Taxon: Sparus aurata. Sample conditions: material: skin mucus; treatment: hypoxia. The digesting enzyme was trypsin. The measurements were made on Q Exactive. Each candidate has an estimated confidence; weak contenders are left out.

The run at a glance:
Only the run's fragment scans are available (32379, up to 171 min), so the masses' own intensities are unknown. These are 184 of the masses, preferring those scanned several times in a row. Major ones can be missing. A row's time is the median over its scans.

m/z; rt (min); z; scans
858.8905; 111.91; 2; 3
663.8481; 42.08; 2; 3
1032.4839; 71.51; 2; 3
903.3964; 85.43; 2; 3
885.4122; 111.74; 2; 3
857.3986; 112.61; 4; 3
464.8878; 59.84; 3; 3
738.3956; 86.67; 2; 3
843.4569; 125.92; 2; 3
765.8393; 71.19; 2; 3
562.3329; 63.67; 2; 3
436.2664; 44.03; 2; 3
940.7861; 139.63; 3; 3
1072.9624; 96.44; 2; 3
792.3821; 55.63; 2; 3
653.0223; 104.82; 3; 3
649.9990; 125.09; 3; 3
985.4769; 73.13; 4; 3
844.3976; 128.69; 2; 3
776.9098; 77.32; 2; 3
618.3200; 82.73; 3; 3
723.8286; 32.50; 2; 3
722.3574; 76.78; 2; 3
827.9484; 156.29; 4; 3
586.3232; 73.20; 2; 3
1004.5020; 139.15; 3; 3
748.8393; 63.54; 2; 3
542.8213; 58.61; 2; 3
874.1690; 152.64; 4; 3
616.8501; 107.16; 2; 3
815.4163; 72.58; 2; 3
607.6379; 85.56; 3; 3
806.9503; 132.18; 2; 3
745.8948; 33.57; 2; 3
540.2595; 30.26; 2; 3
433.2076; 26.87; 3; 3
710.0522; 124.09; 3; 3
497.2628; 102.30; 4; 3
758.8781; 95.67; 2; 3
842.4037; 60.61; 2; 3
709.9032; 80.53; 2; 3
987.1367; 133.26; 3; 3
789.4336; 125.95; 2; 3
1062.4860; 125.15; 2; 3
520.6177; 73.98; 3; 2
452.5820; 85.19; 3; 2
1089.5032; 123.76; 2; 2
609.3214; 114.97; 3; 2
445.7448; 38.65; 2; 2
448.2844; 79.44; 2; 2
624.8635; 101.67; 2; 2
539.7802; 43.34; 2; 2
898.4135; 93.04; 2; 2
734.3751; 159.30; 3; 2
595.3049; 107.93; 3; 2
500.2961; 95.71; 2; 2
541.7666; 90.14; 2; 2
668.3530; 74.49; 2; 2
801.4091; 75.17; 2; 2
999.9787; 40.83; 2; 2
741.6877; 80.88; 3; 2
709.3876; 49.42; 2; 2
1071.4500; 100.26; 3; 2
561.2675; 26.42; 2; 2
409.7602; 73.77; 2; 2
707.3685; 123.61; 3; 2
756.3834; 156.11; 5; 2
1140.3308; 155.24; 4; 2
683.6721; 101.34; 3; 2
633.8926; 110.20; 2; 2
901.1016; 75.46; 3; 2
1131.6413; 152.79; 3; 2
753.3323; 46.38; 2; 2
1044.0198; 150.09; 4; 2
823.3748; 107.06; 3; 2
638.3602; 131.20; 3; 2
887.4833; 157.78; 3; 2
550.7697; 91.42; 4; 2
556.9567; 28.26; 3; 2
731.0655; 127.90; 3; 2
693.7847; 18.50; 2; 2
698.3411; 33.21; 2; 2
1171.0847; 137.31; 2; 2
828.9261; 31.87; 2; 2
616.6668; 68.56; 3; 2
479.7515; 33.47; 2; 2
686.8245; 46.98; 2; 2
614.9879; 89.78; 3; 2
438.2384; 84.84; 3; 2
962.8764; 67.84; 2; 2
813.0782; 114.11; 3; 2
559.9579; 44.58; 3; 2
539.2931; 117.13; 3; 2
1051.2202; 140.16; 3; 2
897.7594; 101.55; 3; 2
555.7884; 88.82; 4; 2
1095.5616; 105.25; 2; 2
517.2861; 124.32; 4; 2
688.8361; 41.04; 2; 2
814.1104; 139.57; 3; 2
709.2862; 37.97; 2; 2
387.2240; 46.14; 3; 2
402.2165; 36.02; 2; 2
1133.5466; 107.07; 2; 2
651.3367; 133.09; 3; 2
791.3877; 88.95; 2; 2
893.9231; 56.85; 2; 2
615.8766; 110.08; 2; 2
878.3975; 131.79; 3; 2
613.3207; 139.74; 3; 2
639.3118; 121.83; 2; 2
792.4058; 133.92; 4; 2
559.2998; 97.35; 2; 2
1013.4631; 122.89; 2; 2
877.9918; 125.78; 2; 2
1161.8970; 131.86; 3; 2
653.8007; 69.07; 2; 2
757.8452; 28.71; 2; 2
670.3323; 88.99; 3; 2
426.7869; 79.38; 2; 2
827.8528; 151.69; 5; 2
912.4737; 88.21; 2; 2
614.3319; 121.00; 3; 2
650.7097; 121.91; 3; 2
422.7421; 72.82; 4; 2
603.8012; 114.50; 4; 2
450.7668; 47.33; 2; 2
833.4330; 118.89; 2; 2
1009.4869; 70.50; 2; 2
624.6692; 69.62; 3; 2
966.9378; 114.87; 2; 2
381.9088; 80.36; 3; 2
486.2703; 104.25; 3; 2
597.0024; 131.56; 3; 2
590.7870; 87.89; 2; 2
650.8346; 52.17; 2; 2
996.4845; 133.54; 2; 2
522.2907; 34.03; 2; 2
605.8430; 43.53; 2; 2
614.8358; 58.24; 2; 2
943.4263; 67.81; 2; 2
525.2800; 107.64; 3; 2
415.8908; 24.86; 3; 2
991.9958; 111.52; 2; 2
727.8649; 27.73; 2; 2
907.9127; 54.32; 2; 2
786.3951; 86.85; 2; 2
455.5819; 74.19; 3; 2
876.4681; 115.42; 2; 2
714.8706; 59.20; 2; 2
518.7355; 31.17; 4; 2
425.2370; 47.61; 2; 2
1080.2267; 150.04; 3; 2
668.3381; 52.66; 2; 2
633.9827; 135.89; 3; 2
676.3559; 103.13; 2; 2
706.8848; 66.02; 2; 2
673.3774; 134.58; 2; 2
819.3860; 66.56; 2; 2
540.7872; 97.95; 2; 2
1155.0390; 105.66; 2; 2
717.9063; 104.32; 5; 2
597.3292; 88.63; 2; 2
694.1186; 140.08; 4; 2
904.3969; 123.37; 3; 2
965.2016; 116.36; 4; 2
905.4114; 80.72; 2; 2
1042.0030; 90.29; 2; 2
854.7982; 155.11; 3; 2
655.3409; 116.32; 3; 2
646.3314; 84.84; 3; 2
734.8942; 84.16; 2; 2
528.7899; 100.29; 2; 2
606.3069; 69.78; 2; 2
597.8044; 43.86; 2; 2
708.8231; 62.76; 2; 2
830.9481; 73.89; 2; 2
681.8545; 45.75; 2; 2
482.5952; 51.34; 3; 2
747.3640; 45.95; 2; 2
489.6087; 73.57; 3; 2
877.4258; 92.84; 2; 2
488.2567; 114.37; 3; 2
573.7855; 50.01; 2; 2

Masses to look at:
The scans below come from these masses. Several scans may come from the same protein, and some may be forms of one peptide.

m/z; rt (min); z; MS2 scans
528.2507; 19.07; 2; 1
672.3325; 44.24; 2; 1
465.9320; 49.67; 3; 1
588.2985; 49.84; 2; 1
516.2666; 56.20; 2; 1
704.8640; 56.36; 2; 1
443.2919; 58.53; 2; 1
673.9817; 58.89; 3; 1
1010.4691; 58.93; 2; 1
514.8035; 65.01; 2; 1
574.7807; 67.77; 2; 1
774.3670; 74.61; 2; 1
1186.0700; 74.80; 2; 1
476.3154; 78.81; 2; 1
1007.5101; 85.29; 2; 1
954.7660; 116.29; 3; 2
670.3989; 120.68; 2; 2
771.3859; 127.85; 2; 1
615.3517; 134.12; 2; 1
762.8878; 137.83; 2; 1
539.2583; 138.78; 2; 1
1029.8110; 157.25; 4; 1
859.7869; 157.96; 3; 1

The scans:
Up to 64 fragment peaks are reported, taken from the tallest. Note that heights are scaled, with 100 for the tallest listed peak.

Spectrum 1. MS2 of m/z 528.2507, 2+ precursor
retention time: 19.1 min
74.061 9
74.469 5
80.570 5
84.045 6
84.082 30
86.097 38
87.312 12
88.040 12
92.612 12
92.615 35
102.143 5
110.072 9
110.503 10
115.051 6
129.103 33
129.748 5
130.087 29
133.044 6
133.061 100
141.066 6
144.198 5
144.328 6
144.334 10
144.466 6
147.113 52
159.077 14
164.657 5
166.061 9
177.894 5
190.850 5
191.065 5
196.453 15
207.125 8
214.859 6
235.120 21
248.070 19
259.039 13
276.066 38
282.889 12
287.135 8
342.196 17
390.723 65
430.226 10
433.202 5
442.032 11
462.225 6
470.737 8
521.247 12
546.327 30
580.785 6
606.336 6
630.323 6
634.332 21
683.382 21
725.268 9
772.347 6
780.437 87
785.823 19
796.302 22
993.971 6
Interpreted peaks: y(1) +K = 147.11, y(5) = 546.33, y(6) +H = 683.38, y(6)^2 = 342.20, y(7) +P = 780.44, y(7)^2 = 390.72, y(8)^2 +C[+57.0215] = 470.74, b(2) +DC[+57.0215] = 276.07, b(6) = 725.27, b(7) +A = 796.30, y(1)-H2O = 129.10, y(1)-NH3 = 130.09, y(8)-NH3^2 = 462.23, a(1) = 88.04, a(2) = 248.07, int(PH-CO) = 207.13, int(PH) = 235.12, int(SQA) = 287.14, int(PHSQA) = 521.25, int(PHSQAL) = 634.33, immonium Q-NH3 = 84.05, immonium K-NH3 = 84.08, immonium L/I = 86.10, immonium H = 110.07, immonium C(cam) = 133.04
Potential peptides:
#1 DC[+57.0215]PHSQALK (0.99)

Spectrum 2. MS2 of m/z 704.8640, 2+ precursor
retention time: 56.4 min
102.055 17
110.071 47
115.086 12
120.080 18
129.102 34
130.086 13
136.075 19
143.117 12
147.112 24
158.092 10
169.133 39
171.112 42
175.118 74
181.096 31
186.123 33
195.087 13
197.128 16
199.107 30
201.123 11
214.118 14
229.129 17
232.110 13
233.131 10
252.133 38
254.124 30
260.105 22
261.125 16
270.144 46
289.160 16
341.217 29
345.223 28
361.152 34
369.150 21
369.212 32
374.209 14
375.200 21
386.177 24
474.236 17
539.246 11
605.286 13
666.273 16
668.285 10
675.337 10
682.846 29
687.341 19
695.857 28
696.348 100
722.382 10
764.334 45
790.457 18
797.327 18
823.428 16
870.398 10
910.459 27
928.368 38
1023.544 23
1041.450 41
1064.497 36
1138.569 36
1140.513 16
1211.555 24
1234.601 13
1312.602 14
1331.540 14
Interpreted peaks: y(1) +R = 175.12, y(3) +VA = 345.22, y(6) +FTE = 722.38, y(7) +T = 823.43, y(8) +S = 910.46, y(9) +L = 1023.54, y(10) +D = 1138.57, b(3) +NRD = 386.18, b(6) +LST = 687.34, b(9) +FTE = 1064.50, b(11) +VA = 1234.60, y(1)-NH3 = 158.09, y(2)-NH3 = 229.13, b(2)-NH3 = 254.12, b(3)-NH3 = 369.15, parent-H2O^2 = 695.86, parent-NH3^2 = 696.35, immonium E = 102.06, immonium F = 120.08
Potential peptides:
#1 NRDLSTFTEVAR (0.99)
Probably co-isolated: NVM[+15.9949]LLPVGSSDDGAHSQNEK (3+), giving y(1) = 147.11, b(2) = 214.12, b(3) = 361.15, b(4) = 474.24, y(5) = 605.29, y(8) = 870.40, y(13) = 1331.54

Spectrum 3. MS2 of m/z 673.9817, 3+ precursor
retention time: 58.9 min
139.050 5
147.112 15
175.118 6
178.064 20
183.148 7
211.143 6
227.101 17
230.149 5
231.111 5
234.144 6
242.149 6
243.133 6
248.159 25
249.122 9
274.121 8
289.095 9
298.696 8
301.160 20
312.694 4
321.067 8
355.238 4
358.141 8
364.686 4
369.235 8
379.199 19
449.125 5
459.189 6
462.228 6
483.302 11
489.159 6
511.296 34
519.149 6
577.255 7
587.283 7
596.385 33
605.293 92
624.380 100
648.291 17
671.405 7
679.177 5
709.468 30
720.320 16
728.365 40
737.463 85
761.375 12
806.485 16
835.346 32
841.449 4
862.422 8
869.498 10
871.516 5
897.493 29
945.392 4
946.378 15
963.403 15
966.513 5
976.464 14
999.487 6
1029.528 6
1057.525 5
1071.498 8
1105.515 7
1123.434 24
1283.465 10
Interpreted peaks: y(1) +K = 147.11, y(2) +T = 248.16, y(3) +M = 379.20, y(5) +PE = 605.29, y(6) +D = 720.32, y(7) +D = 835.35, y(8) +Q = 963.40, y(9) +C[+57.0215] = 1123.43, y(10) +C[+57.0215] = 1283.47, b(3) +SGR = 301.16, b(5) +PI = 511.30, b(6) +I = 624.38, b(6)^2 = 312.69, b(7) +L = 737.46, b(7)^2 = 369.24, b(8) +C[+57.0215] = 897.49, b(9) +C[+57.0215] = 1057.53, y(2)-H2O = 230.15, y(5)-H2O = 587.28, y(8)-H2O = 945.39, y(8)-NH3 = 946.38, a(5) = 483.30, a(6) = 596.39, a(7) = 709.47, a(8) = 869.50, a(9) = 1029.53, int(PI-CO) = 183.15, int(PI) = 211.14, int(PE) = 227.10, int(LC[+57.0215]) = 274.12, int(C[+57.0215]Q) = 289.10, int(C[+57.0215]C[+57.0215]) = 321.07, int(PEM) = 358.14, int(C[+57.0215]C[+57.0215]Q) = 449.13, int(PEMT) = 459.19, int(C[+57.0215]QDD) = 519.15
Potential peptides:
#1 SGRPIILC[+57.0215]C[+57.0215]QDDPEMTK (0.99)
Probably co-isolated: GALENTLADTEGR (2+), giving y(1) = 175.12, b(3) = 242.15, y(4) = 462.23, y(5) = 577.26, y(6) = 648.29, y(7) = 761.38, y(8) = 862.42, y(9) = 976.46

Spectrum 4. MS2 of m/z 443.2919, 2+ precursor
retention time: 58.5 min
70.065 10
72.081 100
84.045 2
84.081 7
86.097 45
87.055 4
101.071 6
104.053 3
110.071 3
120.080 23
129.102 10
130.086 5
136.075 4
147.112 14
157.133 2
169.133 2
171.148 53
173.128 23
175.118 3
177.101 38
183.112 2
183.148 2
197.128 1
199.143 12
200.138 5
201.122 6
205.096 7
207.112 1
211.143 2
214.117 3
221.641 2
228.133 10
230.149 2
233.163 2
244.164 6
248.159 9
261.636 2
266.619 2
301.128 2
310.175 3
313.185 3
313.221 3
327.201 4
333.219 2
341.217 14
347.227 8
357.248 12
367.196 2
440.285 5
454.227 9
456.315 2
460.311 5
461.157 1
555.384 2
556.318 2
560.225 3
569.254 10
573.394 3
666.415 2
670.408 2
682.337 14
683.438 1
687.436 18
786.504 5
Interpreted peaks: y(1) +K = 147.11, y(2) +T = 248.16, y(3) +V = 347.23, y(4) +L = 460.31, y(5) +L = 573.39, y(6) +N = 687.44, y(7) +V = 786.50, b(2) +VV = 199.14, b(3) +N = 313.19, y(1)-H2O = 129.10, y(1)-NH3 = 130.09, y(2)-H2O = 230.15, y(5)-H2O = 555.38, y(6)-NH3 = 670.41, a(2) = 171.15, int(VT-CO) = 173.13, int(VT-H2O) = 183.11, int(NL-CO) = 200.14, int(VT) = 201.12, int(VN) = 214.12, int(NL) = 228.13, int(VNL) = 327.20, int(NLL) = 341.22, int(VNLL) = 440.29, immonium V = 72.08, immonium K-NH3 = 84.08, immonium L/I = 86.10, immonium N = 87.06
Potential peptides:
#1 VVNLLVTK (0.99)

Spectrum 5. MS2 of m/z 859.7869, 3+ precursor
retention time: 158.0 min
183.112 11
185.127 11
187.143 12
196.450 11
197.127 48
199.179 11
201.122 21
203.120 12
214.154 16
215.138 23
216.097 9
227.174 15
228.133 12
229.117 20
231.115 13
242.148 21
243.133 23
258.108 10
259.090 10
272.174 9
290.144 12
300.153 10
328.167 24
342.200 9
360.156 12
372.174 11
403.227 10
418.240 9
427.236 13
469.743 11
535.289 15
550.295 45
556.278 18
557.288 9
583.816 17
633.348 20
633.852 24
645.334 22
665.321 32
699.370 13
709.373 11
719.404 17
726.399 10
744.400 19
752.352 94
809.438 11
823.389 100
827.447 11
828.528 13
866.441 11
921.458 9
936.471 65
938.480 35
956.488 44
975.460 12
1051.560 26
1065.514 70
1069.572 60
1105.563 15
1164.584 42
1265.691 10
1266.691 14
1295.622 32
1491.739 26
Interpreted peaks: y(2) +DR = 290.14, y(3) +L = 403.23, y(4) +F = 550.30, y(5) +D = 665.32, y(6) +S = 752.35, y(7) +A = 823.39, y(8) +L = 936.47, y(9) +E = 1065.51, y(10) +V = 1164.58, b(2) +QI = 242.15, b(6) = 726.40, b(7) +T = 827.45, b(8) +E = 956.49, b(9) +L = 1069.57, b(11) +PV = 1265.69, b(6)-NH3 = 709.37, b(7)-H2O = 809.44, b(8)-H2O = 938.48, b(9)-H2O = 1051.56, a(2) = 214.15, int(LA) = 185.13, int(LT-CO) = 187.14, int(PV) = 197.13, int(IL-CO) = 199.18, int(VE-CO) = 201.12, int(LT) = 215.14, int(IL) = 227.17, int(VE) = 229.12, int(LE) = 243.13, int(EE) = 259.09, int(VEL) = 342.20, int(LEE) = 372.17, b(11) 13C = 1266.69
Potential peptides:
#1 QILEELTELPVM[+15.9949]VELASDFLDR picked at isotope +1 (0.90)

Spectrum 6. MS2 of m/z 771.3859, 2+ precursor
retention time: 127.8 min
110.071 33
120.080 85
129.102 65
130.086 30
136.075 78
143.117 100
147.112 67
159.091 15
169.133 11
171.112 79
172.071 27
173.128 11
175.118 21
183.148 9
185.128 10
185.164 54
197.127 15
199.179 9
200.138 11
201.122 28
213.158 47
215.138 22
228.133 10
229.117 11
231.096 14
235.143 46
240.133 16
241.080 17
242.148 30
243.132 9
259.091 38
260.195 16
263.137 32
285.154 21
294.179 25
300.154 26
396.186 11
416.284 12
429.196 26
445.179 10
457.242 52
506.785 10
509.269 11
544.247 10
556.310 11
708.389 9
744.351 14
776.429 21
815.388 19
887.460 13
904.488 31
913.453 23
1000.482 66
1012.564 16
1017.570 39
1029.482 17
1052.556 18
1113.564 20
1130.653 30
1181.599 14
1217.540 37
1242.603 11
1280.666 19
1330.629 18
Interpreted peaks: y(1) +K = 147.11, y(2) +F = 294.18, y(3) +Y = 457.24, y(4) +V = 556.31, y(7) +GNW = 913.45, y(8) +S = 1000.48, y(9) +I = 1113.56, y(10) +E = 1242.60, b(2) +GI = 171.11, b(3) +E = 300.15, b(4) +E = 429.20, y(1)-H2O = 129.10, y(1)-NH3 = 130.09, a(2) = 143.12, int(GN) = 172.07, int(IS-CO) = 173.13, int(IS) = 201.12, int(IE-CO) = 215.14, int(EE-CO) = 231.10, int(VY-CO) = 235.14, int(EE-H2O) = 241.08, int(IE) = 243.13, int(EE) = 259.09, int(VY) = 263.14, int(SGNW) = 445.18, immonium F = 120.08, immonium Y = 136.08, immonium W = 159.09
Potential peptides:
#1 GIEEISGNWVYFK (0.99)

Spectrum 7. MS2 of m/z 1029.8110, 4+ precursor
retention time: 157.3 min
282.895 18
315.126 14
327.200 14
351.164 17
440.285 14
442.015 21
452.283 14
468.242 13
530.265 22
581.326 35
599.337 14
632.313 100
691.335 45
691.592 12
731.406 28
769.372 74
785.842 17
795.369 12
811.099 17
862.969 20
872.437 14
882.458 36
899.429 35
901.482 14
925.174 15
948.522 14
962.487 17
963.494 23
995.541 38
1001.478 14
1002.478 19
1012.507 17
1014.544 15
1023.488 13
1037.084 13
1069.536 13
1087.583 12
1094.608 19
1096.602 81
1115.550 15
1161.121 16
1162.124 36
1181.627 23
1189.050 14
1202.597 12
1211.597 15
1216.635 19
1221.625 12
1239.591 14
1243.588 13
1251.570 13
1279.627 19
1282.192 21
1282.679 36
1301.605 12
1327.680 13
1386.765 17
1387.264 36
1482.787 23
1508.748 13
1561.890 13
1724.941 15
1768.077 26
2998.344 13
Interpreted peaks: y(6) = 632.31, y(7) +H = 769.37, y(8) +L = 882.46, y(9) +L = 995.54, y(10) +V = 1094.61, y(11) +S = 1181.63, y(12) +T = 1282.68, y(14) +TV = 1482.79, y(16) +LE = 1724.94, y(16)^2 = 862.97, y(21)^2 = 1096.60, y(21)^3 = 731.41, y(22)^2 +E = 1161.12, y(26)^2 = 1386.77, b(6) = 599.34, b(10) = 1014.54, y(23)-NH3^2 = 1216.64, b(6)-H2O = 581.33, b(14)-NH3 = 1327.68, int(PLIQ) = 452.28, int(IQEP) = 468.24, y(26)^2 13C = 1387.26
Potential peptides:
#1 ELGSLVQSLSATASPLIQEPSIGLLETVTSVLLHPSMAAR (0.90)
Probably co-isolated: GVFHGIENFINEASYMSMVGLTPGFQDK (3+), giving y(6) = 691.34, y(9) = 962.49, b(9) = 1001.48, y(12) = 1279.63

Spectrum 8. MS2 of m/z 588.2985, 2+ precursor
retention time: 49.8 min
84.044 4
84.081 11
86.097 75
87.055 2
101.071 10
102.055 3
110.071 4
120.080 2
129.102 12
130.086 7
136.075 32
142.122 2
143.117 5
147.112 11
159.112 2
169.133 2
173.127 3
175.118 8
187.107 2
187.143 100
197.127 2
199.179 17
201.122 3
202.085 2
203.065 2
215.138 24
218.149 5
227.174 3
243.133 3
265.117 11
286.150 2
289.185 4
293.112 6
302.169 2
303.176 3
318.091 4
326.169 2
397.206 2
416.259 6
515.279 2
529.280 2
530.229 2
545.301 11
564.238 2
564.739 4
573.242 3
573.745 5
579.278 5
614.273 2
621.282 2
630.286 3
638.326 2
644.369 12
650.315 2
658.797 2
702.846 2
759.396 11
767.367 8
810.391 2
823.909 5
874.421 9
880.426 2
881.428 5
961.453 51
Interpreted peaks: y(1) +R = 175.12, y(2) +Q = 303.18, y(3) +I = 416.26, y(4) +E = 545.30, y(5) +V = 644.37, y(6) +D = 759.40, y(7) +D = 874.42, y(8) +S = 961.45, b(2) +TL = 215.14, b(3) +S = 302.17, y(2)-NH3 = 286.15, b(2)-H2O = 197.13, a(2) = 187.14, int(LS-CO) = 173.13, int(LS) = 201.12, int(SD) = 203.07, int(EI) = 243.13, int(SDD) = 318.09, immonium E-H2O = 84.04, immonium L/I = 86.10, immonium Q = 101.07, immonium E = 102.06
Potential peptides:
#1 TLSDDVEIQR (0.99)

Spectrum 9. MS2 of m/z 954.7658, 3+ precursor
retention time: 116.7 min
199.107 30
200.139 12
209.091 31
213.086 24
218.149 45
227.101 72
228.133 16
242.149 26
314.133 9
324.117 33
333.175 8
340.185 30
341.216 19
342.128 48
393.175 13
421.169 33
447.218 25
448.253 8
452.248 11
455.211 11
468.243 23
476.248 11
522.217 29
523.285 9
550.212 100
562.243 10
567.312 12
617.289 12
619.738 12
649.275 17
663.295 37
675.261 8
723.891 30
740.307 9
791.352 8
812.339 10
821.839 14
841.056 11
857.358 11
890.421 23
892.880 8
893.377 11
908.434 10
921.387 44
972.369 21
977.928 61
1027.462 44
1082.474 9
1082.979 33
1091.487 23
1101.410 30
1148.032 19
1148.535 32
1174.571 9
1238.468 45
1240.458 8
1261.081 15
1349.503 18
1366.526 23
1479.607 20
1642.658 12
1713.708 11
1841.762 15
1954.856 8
Interpreted peaks: y(2) +AK = 218.15, y(3) +D = 333.18, y(4) +N = 447.22, y(5) +D = 562.24, y(6) +S = 649.28, y(7) +Y = 812.34, y(8) +C[+57.0215] = 972.37, y(9) +E = 1101.41, y(10) +H = 1238.47, y(10)^2 = 619.74, y(11) +Q = 1366.53, y(12) +I = 1479.61, y(12)^2 = 740.31, y(13) +Y = 1642.66, y(13)^2 = 821.84, y(14) +A = 1713.71, y(14)^2 = 857.36, y(15)^2 +A = 892.88, y(16) +G = 1841.76, y(16)^2 = 921.39, y(17) +L = 1954.86, y(17)^2 = 977.93, y(18)^2 +V = 1027.46, y(19)^2 +Q = 1091.49, y(20)^2 +L = 1148.03, y(22)^2 +PE = 1261.08, y(22)^3 = 841.06, b(2) +EP = 227.10, b(3) +D = 342.13, b(8) = 908.43, y(2)-H2O = 200.14, y(11)-NH3 = 1349.50, y(19)-NH3^2 = 1082.98, b(2)-H2O = 209.09, b(3)-H2O = 324.12, b(4)-H2O = 421.17, b(5)-H2O = 550.21, b(6)-H2O = 663.30, b(7)-H2O = 791.35, b(8)-H2O = 890.42, a(2) = 199.11, a(3) = 314.13, int(PD) = 213.09, int(QV) = 228.13, int(LQ) = 242.15, int(PEL) = 340.19, int(LQV) = 341.22, int(DPEL) = 455.21, int(PELQ) = 468.24, int(AYIQ) = 476.25, int(PELQV) = 567.31, y(15)^2 13C = 893.38, y(20)^2 13C = 1148.54
Potential peptides:
#1 EPDPELQVLGAAYIQHEC[+57.0215]YSDNDAK (0.99)

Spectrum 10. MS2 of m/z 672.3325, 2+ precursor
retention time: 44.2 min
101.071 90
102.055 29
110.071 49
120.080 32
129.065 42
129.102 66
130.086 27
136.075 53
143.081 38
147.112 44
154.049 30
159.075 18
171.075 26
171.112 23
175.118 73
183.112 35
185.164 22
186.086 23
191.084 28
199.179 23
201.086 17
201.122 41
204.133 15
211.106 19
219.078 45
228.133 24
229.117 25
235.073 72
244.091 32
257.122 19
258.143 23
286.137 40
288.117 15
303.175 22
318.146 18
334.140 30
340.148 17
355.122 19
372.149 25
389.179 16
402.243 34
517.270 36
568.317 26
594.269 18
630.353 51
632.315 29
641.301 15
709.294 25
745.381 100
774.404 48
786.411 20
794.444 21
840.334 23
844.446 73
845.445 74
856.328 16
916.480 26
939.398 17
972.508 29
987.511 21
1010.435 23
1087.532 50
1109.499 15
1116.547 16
Interpreted peaks: y(1) +R = 175.12, y(2) +Q = 303.18, y(3) +V = 402.24, y(4) +D = 517.27, y(5) +L = 630.35, y(6) +D = 745.38, y(7) +V = 844.45, y(8) +Q = 972.51, y(9) +D = 1087.53, b(2) +AG = 129.07, b(3) +Q = 257.12, b(4) +D = 372.15, b(4)-NH3 = 355.12, a(2) = 101.07, y(7) 13C = 845.45
Potential peptides:
#1 AGQDQVDLDVQR (0.99)

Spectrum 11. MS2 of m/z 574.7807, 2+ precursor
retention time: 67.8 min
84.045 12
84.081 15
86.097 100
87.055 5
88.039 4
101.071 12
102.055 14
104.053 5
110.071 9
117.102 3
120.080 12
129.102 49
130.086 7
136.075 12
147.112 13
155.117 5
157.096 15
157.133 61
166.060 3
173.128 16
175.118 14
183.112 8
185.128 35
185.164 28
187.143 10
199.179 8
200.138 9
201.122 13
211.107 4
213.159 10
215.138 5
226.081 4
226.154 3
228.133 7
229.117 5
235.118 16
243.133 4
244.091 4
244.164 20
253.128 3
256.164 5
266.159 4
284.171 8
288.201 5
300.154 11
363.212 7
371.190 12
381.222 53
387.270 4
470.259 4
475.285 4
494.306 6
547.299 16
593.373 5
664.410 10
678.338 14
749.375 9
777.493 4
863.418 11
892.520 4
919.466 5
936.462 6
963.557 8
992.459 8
Interpreted peaks: y(1) +R = 175.12, y(2) +L = 288.20, y(3) +V = 387.27, y(4) +C[+57.0215] = 547.30, y(5) +M = 678.34, y(6) +A = 749.38, y(7) +N = 863.42, y(8) +E = 992.46, b(2) +GV = 157.10, a(2) = 129.10, immonium E-H2O = 84.05, immonium L/I = 86.10, immonium N = 87.06, immonium E = 102.06, immonium M = 104.05
Potential peptides:
#1 GVENAMC[+57.0215]VLR (0.99)
Probably co-isolated: AIADLAVIPHK (2+), giving y(1) = 147.11, b(2) = 185.13, b(3) = 256.16, y(2) = 284.17, b(4) = 371.19, y(3) = 381.22, y(4) = 494.31, y(5) = 593.37, y(6) = 664.41, y(7) = 777.49, y(8) = 892.52, y(9) = 963.56

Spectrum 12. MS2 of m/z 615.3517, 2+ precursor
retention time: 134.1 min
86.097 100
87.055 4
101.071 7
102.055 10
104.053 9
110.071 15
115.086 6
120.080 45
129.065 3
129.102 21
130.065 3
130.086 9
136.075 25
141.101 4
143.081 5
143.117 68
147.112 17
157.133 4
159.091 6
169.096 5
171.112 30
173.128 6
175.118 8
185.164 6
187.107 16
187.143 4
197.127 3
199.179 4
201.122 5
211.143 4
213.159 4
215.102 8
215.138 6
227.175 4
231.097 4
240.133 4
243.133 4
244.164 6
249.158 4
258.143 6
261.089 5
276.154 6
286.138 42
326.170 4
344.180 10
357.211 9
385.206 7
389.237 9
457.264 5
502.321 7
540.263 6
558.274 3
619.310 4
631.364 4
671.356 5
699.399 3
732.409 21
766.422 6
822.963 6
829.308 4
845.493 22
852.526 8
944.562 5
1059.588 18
Interpreted peaks: y(1) +K = 147.11, y(2) +E = 276.15, y(3) +L = 389.24, y(4) +L = 502.32, y(5) +E = 631.36, y(6) +T = 732.41, y(7) +I = 845.49, y(8) +V = 944.56, y(9) +D = 1059.59, b(2) +AV = 171.11, b(3) +D = 286.14, b(4) +V = 385.21, y(1)-H2O = 129.10, y(1)-NH3 = 130.09, a(2) = 143.12, a(3) = 258.14, a(4) = 357.21, int(VI-CO) = 185.16, int(VD-CO) = 187.11, int(IT-CO) = 187.14, int(IT-H2O) = 197.13, int(LL-CO) = 199.18, int(VI) = 213.16, int(VD) = 215.10, int(IT) = 215.14, int(LL) = 227.18, int(TE) = 231.10, int(EL) = 243.13, int(ITE-H2O) = 326.17, int(ITE) = 344.18, int(ITEL) = 457.26, immonium L/I = 86.10, immonium E = 102.06
Potential peptides:
#1 AVDVITELLEK (0.99)

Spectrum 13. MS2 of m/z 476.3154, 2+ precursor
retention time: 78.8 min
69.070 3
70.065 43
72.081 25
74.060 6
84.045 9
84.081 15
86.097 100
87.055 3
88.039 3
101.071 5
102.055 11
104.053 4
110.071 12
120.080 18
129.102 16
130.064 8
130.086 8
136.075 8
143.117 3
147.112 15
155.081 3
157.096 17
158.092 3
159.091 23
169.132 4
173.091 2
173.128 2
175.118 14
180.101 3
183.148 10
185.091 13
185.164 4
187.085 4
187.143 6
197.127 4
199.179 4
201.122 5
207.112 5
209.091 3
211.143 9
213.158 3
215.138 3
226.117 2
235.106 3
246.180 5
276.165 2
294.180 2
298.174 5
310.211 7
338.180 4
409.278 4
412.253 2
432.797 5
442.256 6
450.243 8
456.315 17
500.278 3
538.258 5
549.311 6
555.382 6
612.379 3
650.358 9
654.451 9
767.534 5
Interpreted peaks: y(1) +K = 147.11, y(2) +V = 246.18, y(4) +PL = 456.32, y(5) +V = 555.38, y(6) +V = 654.45, y(7) +I = 767.53, y(8)^2 +P = 432.80, b(2) +SP = 185.09, b(3) +I = 298.17, y(1)-H2O = 129.10, y(1)-NH3 = 130.09, a(2) = 157.10, int(VP-CO) = 169.13, int(PI-CO) = 183.15, int(IV-CO) = 185.16, int(VP) = 197.13, int(PI) = 211.14, int(IV) = 213.16, int(PIV) = 310.21, int(PIVV) = 409.28, immonium P = 70.07, immonium V = 72.08, immonium K-NH3 = 84.08, immonium L/I = 86.10
Potential peptides:
#1 SPIVVPLVK (0.99)

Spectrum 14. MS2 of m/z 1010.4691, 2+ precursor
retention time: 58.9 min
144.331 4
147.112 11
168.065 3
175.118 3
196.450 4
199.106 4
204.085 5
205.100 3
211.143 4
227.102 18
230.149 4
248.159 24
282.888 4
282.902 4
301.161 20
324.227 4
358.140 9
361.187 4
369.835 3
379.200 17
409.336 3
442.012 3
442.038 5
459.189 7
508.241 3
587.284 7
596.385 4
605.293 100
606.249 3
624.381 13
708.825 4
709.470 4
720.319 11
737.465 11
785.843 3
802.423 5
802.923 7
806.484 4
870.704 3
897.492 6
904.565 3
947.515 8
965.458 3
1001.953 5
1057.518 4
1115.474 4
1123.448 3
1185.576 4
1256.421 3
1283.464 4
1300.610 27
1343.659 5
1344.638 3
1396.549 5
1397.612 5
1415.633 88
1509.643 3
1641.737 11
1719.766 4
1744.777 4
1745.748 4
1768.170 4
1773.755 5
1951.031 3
Same neutral mass as scan 3, in a different charge state and at about the same time. The peaks in common include that scan's b(8), b(9), y(1), y(2), y(3), y(5), y(6) and y(10).
Interpreted peaks: y(1) +K = 147.11, y(2) +T = 248.16, y(3) +M = 379.20, y(4) +E = 508.24, y(5) +P = 605.29, y(6) +D = 720.32, y(10) = 1283.46, y(11) +L = 1396.55, y(12) +I = 1509.64, y(14) +PI = 1719.77, b(3) +SGR = 301.16, b(6) +PII = 624.38, b(7) +L = 737.47, b(8) +C[+57.0215] = 897.49, b(9) +C[+57.0215] = 1057.52, b(10) +Q = 1185.58, b(11) +D = 1300.61, b(12) +D = 1415.63, b(14) +PE = 1641.74, y(2)-H2O = 230.15, y(3)-H2O = 361.19, y(5)-H2O = 587.28, b(12)-H2O = 1397.61, a(6) = 596.39, a(7) = 709.47, parent-NH3^2 = 1001.95, int(PE-CO) = 199.11, int(PI) = 211.14, int(PE) = 227.10, int(PII) = 324.23, int(PEM) = 358.14, int(PEMT) = 459.19
Potential peptides:
#1 SGRPIILC[+57.0215]C[+57.0215]QDDPEMTK (0.99)

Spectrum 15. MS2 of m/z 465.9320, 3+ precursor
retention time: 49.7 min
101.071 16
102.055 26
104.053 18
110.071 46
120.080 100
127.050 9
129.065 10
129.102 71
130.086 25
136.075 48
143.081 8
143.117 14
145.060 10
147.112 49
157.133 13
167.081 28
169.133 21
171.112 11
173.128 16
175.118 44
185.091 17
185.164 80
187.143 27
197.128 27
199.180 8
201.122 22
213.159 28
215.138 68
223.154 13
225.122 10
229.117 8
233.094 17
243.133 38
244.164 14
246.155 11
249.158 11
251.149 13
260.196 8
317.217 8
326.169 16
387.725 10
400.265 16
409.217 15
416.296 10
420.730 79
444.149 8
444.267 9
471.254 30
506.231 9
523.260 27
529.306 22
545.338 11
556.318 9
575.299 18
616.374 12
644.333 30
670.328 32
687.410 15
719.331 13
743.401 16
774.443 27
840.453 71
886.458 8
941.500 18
Interpreted peaks: y(1) +R = 175.12, y(3) +PK = 400.27, y(4) +E = 529.31, y(5) +D = 644.33, y(6) +V = 743.40, y(7) +P = 840.45, y(7)^2 = 420.73, y(8) +T = 941.50, y(8)^2 = 471.25, b(2) +VL = 213.16, a(2) = 185.16, immonium E = 102.06
Potential peptides:
#1 VLEITPVDEPKR (0.99)

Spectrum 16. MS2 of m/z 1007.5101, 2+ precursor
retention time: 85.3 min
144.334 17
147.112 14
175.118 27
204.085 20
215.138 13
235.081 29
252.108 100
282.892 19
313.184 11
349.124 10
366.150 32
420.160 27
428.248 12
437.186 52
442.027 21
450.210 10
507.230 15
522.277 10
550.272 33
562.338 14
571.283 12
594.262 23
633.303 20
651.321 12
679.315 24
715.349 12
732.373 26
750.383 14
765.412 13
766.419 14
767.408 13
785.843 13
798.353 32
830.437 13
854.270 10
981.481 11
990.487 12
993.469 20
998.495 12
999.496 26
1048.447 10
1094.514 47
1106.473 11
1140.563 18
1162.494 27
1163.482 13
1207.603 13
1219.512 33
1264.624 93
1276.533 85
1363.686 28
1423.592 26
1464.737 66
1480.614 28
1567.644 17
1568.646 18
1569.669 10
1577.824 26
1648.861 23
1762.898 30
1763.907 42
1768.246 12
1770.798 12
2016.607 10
Interpreted peaks: y(1) +R = 175.12, y(6) = 679.32, y(9) +NTV = 993.47, y(10) +T = 1094.51, y(11) +I = 1207.60, y(12) +G = 1264.62, y(13) +V = 1363.69, y(14) +T = 1464.74, y(15) +L = 1577.82, y(16) +A = 1648.86, y(17) +N = 1762.90, b(2) +NH = 252.11, b(3) +N = 366.15, b(4) +A = 437.19, b(5) +L = 550.27, b(6) +T = 651.32, b(7) +V = 750.38, b(2)-NH3 = 235.08, b(3)-NH3 = 349.12, b(4)-NH3 = 420.16, b(6)-H2O = 633.30, b(7)-H2O = 732.37, a(5) = 522.28, parent-H2O^2 = 998.50, int(LT) = 215.14, y(17) 13C = 1763.91
Potential peptides:
#1 NHNALTVGITNTVGSSIC[+57.0215]R (0.99)

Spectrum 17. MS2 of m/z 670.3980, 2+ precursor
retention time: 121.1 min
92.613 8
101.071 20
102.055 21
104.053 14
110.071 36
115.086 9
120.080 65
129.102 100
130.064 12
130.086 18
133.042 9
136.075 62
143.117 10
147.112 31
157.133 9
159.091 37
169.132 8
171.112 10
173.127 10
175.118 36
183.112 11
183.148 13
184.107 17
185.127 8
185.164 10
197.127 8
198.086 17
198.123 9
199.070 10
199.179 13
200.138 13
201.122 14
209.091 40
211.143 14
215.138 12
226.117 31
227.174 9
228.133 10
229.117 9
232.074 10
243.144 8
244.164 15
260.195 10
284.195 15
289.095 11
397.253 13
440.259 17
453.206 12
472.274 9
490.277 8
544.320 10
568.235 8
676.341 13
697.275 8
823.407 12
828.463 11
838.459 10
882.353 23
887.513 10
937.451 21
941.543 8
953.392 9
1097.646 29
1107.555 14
Interpreted peaks: y(1) +K = 147.11, y(2) +L = 260.20, y(3) +H = 397.25, y(4) +F = 544.32, y(7) +MVI = 887.51, y(9) +PL = 1097.65, b(2) +NK = 243.14, b(8)^2 = 472.27, y(1)-H2O = 129.10, y(1)-NH3 = 130.09, b(2)-NH3 = 226.12, immonium M = 104.05, immonium H = 110.07, immonium F = 120.08
Potential peptides:
#1 NKPLMVIFHLK (0.99)

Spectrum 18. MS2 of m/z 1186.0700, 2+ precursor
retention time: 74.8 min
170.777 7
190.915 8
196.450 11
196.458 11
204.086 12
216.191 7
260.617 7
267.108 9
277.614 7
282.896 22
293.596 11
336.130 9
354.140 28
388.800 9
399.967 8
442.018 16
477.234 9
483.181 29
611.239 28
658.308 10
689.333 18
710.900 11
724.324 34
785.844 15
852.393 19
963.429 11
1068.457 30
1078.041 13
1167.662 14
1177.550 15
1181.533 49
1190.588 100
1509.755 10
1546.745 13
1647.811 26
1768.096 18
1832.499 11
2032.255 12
Interpreted peaks: y(6) = 689.33, y(7) +Y = 852.39, y(10) +PIQ = 1190.59, y(13) +ENI = 1546.75, y(14) +T = 1647.81, y(18)^2 = 1078.04, b(3) +SEH = 354.14, b(4) +E = 483.18, b(5) +Q = 611.24, b(6) +L = 724.32, b(9) +TEN = 1068.46, b(10) +I = 1181.53, y(8)-NH3 = 963.43, b(3)-H2O = 336.13, parent-NH3^2 = 1177.55, int(EH) = 267.11
Potential peptides:
#1 SEHEQLTENIPIQYNSGHFK (0.99)

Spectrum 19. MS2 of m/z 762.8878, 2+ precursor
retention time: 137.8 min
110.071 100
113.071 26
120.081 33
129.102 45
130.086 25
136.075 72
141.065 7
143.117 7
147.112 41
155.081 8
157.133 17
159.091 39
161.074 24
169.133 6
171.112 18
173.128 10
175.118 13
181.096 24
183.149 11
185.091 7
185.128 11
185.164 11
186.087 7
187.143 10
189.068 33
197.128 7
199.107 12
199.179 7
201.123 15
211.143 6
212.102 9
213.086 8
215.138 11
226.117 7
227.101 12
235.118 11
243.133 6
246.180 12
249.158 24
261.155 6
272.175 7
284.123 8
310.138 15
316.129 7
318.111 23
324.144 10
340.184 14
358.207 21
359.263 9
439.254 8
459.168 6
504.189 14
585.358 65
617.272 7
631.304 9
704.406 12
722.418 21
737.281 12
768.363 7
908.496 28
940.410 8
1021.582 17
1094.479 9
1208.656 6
Interpreted peaks: y(1) +K = 147.11, y(2) +V = 246.18, y(3) +I = 359.26, y(5) +PE = 585.36, y(6) +H = 722.42, y(7) +W = 908.50, y(8) +L = 1021.58, b(2) +GM = 189.07, b(3) +E = 318.11, b(4) +W = 504.19, b(5) +L = 617.27, b(7) +WH = 940.41, y(1)-H2O = 129.10, y(1)-NH3 = 130.09, y(6)-H2O = 704.41, a(2) = 161.07, int(PE-CO) = 199.11, int(EI-CO) = 215.14, int(PE) = 227.10, int(HP) = 235.12, int(EI) = 243.13, int(EW) = 316.13, int(WH) = 324.14, int(PEI) = 340.18, int(PEIV) = 439.25, immonium H = 110.07, immonium W = 159.09
Potential peptides:
#1 GMEWLWHPEIVK (0.99)
Probably co-isolated: YLPTEPGEYAIHVTC[+57.0215]DEEDIEHSPFMAHIVPDNHASDPNK (6+), giving y(2) = 261.16, y(3) = 358.21, y(6) = 631.30, y(7) = 768.36, y(10) = 1094.48

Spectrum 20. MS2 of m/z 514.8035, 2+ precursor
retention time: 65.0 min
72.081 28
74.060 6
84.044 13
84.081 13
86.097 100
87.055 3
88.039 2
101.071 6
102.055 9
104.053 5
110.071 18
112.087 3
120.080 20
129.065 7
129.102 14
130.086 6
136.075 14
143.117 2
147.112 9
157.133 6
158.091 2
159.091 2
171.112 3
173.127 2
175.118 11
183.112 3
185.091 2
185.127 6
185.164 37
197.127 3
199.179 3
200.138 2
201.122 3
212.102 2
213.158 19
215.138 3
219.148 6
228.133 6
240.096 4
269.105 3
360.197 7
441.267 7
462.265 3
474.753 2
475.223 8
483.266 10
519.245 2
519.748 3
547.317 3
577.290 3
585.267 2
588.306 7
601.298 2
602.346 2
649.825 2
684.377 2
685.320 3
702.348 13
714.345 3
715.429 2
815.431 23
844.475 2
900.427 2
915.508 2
Interpreted peaks: y(1) +K = 147.11, y(5) = 602.35, y(6) +L = 715.43, y(7) +E = 844.48, y(8) +A = 915.51, b(2) +LA = 185.13, y(1)-H2O = 129.10, y(1)-NH3 = 130.09, a(2) = 157.13, immonium V = 72.08, immonium E-H2O = 84.04, immonium K-NH3 = 84.08, immonium L/I = 86.10, immonium N = 87.06, immonium E = 102.06
Potential peptides:
#1 LAELIENVK (0.90)
Probably co-isolated: LVLNIDNAR (2+), giving y(1) = 175.12, b(2) = 213.16, y(3) = 360.20, y(4) = 475.22, y(5) = 588.31, y(6) = 702.35, y(7) = 815.43

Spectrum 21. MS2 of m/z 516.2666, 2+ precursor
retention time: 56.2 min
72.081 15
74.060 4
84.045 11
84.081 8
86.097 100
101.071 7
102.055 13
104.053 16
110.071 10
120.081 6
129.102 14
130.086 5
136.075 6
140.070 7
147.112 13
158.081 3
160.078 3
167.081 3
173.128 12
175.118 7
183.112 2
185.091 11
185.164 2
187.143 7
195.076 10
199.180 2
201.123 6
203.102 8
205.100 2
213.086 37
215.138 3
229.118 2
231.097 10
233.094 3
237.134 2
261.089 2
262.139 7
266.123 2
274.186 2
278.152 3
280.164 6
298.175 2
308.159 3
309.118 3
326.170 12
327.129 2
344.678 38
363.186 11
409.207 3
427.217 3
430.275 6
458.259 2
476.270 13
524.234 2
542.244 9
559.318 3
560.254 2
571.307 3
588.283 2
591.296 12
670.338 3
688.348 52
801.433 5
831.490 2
Interpreted peaks: y(1) +K = 147.11, y(2) +D = 262.14, y(3) +T = 363.19, y(4) +L = 476.27, y(5) +D = 591.30, y(6) +P = 688.35, y(6)^2 = 344.68, y(7) +L = 801.43, b(2) +ET = 231.10, y(1)-H2O = 129.10, y(1)-NH3 = 130.09, y(4)-H2O = 458.26, y(6)-H2O = 670.34, b(2)-H2O = 213.09, b(3)-H2O = 326.17, a(1) = 102.06, a(2) = 203.10, int(TL-CO) = 187.14, int(DL-CO) = 201.12, int(TL) = 215.14, int(DL) = 229.12, int(TLPD) = 427.22, int(PDLTD) = 542.24, immonium T = 74.06, immonium E-H2O = 84.05, immonium K-NH3 = 84.08, immonium L/I = 86.10
Potential peptides:
#1 ETLPDLTDK (0.99)

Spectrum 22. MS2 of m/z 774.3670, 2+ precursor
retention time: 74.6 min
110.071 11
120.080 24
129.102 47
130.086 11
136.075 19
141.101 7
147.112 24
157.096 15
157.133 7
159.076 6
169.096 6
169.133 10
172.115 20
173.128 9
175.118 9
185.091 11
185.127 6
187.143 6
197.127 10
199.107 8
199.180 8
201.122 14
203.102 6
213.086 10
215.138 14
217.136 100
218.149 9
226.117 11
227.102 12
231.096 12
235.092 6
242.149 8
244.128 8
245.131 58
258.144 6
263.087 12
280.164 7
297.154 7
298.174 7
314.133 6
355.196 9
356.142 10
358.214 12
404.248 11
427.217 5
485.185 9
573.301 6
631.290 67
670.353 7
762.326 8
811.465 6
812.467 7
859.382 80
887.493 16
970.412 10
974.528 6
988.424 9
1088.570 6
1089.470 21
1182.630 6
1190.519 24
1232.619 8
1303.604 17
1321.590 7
Interpreted peaks: y(1) +K = 147.11, y(5) = 631.29, y(6) +M = 762.33, y(7) +P = 859.38, y(8) +E = 988.42, y(9) +T = 1089.47, y(10) +T = 1190.52, y(11) +L = 1303.60, b(2) +MI = 245.13, b(3) +L = 358.21, y(1)-H2O = 129.10, y(1)-NH3 = 130.09, y(2)-H2O = 258.14, y(8)-H2O = 970.41, a(2) = 217.14, int(TT-H2O) = 185.09, int(LT-CO) = 187.14, int(LT-H2O) = 197.13, int(EP-CO) = 199.11, int(TT) = 203.10, int(TE-H2O) = 213.09, int(LT) = 215.14, int(EP) = 227.10, int(TE) = 231.10, int(PEE) = 356.14, int(PEEE) = 485.19
Potential peptides:
#1 MILTTEPMPEEEK (0.99)

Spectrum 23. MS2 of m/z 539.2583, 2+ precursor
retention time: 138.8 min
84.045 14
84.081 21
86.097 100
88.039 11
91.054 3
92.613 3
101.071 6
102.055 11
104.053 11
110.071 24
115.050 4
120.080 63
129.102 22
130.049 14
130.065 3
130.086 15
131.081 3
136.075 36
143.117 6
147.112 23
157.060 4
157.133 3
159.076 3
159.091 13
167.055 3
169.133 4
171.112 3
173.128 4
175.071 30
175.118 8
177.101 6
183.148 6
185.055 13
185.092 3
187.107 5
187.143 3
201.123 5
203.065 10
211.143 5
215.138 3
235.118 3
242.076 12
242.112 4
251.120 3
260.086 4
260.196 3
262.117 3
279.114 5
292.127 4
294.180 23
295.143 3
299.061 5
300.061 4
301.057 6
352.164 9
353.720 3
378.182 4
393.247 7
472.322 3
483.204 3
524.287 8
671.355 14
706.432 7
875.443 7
Interpreted peaks: y(1) +K = 147.11, y(2) +F = 294.18, y(3) +V = 393.25, y(4) +M = 524.29, y(5) +F = 671.36, y(7) +GF = 875.44, b(2) +DS = 203.07, b(3) +G = 260.09, y(1)-H2O = 129.10, y(1)-NH3 = 130.09, b(2)-H2O = 185.06, b(3)-H2O = 242.08, a(1) = 88.04, a(2) = 175.07, int(SGF) = 292.13, int(GFF) = 352.16, int(FMV) = 378.18, int(GFFM) = 483.20, immonium K-NH3 = 84.08, immonium M = 104.05, immonium F = 120.08
Potential peptides:
#1 DSGFFMVFK (0.99)

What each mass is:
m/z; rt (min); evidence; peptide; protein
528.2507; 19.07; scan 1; DC[+57.0215]PHSQALK; AGR2
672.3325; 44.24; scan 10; AGQDQVDLDVQR; CDC42BPA
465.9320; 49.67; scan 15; VLEITPVDEPKR; PTPN6
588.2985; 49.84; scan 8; TLSDDVEIQR; AGR2
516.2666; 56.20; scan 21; ETLPDLTDK; PKP3
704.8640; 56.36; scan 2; NRDLSTFTEVAR; PKP3
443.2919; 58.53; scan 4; VVNLLVTK; PKP3
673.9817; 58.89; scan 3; SGRPIILC[+57.0215]C[+57.0215]QDDPEMTK; GFPT2
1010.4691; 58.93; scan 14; SGRPIILC[+57.0215]C[+57.0215]QDDPEMTK; GFPT2
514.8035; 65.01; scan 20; LAELIENVK; USP10
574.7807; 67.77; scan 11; GVENAMC[+57.0215]VLR; PKP3
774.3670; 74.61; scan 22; MILTTEPMPEEEK; VAT1
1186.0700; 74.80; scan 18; SEHEQLTENIPIQYNSGHFK; GFPT2
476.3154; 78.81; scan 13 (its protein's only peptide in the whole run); SPIVVPLVK; NRBP1 (rests on one peptide)
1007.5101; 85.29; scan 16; NHNALTVGITNTVGSSIC[+57.0215]R; GFPT2
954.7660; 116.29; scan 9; EPDPELQVLGAAYIQHEC[+57.0215]YSDNDAK; PKP3
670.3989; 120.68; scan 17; NKPLMVIFHLK; AGR2
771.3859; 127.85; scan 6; GIEEISGNWVYFK; PTPN6
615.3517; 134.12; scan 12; AVDVITELLEK; SCRN3
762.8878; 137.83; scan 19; GMEWLWHPEIVK; PKP3
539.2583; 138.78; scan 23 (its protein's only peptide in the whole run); DSGFFMVFK; cmc1 (rests on one peptide)
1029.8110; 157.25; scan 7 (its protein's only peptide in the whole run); ELGSLVQSLSATASPLIQEPSIGLLETVTSVLLHPSMAAR; HEATR5B (rests on one peptide)
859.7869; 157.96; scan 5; QILEELTELPVM[+15.9949]VELASDFLDR picked at isotope +1; GFPT2

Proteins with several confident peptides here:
- Scans 1, 8 and 17: 3 peptides of Anterior gradient 2 (AGR2, A0A671U4C8). These scans cover residues 82-101 and 103-112 of its 189 residues.
- Scans 2, 4, 9, 11, 19 and 21: 6 peptides of Plakophilin 3a (PKP3, A0A671U3G5). These scans cover residues 381-405, 494-502, 575-584, 632-643, 647-658 and 745-752 of its 849 residues.
- Scans 3, 5, 14, 16 and 18: 4 peptides of glutamine--fructose-6-phosphate transaminase (isomerizing) (GFPT2, A0A671WFI5). These scans cover residues 213-232, 390-411, 442-460 and 617-633 of its 685 residues.
- Scans 6 and 15: 2 peptides of protein-tyrosine-phosphatase (PTPN6, A0A671WLW3). These scans cover residues 196-208 and 396-407 of its 582 residues.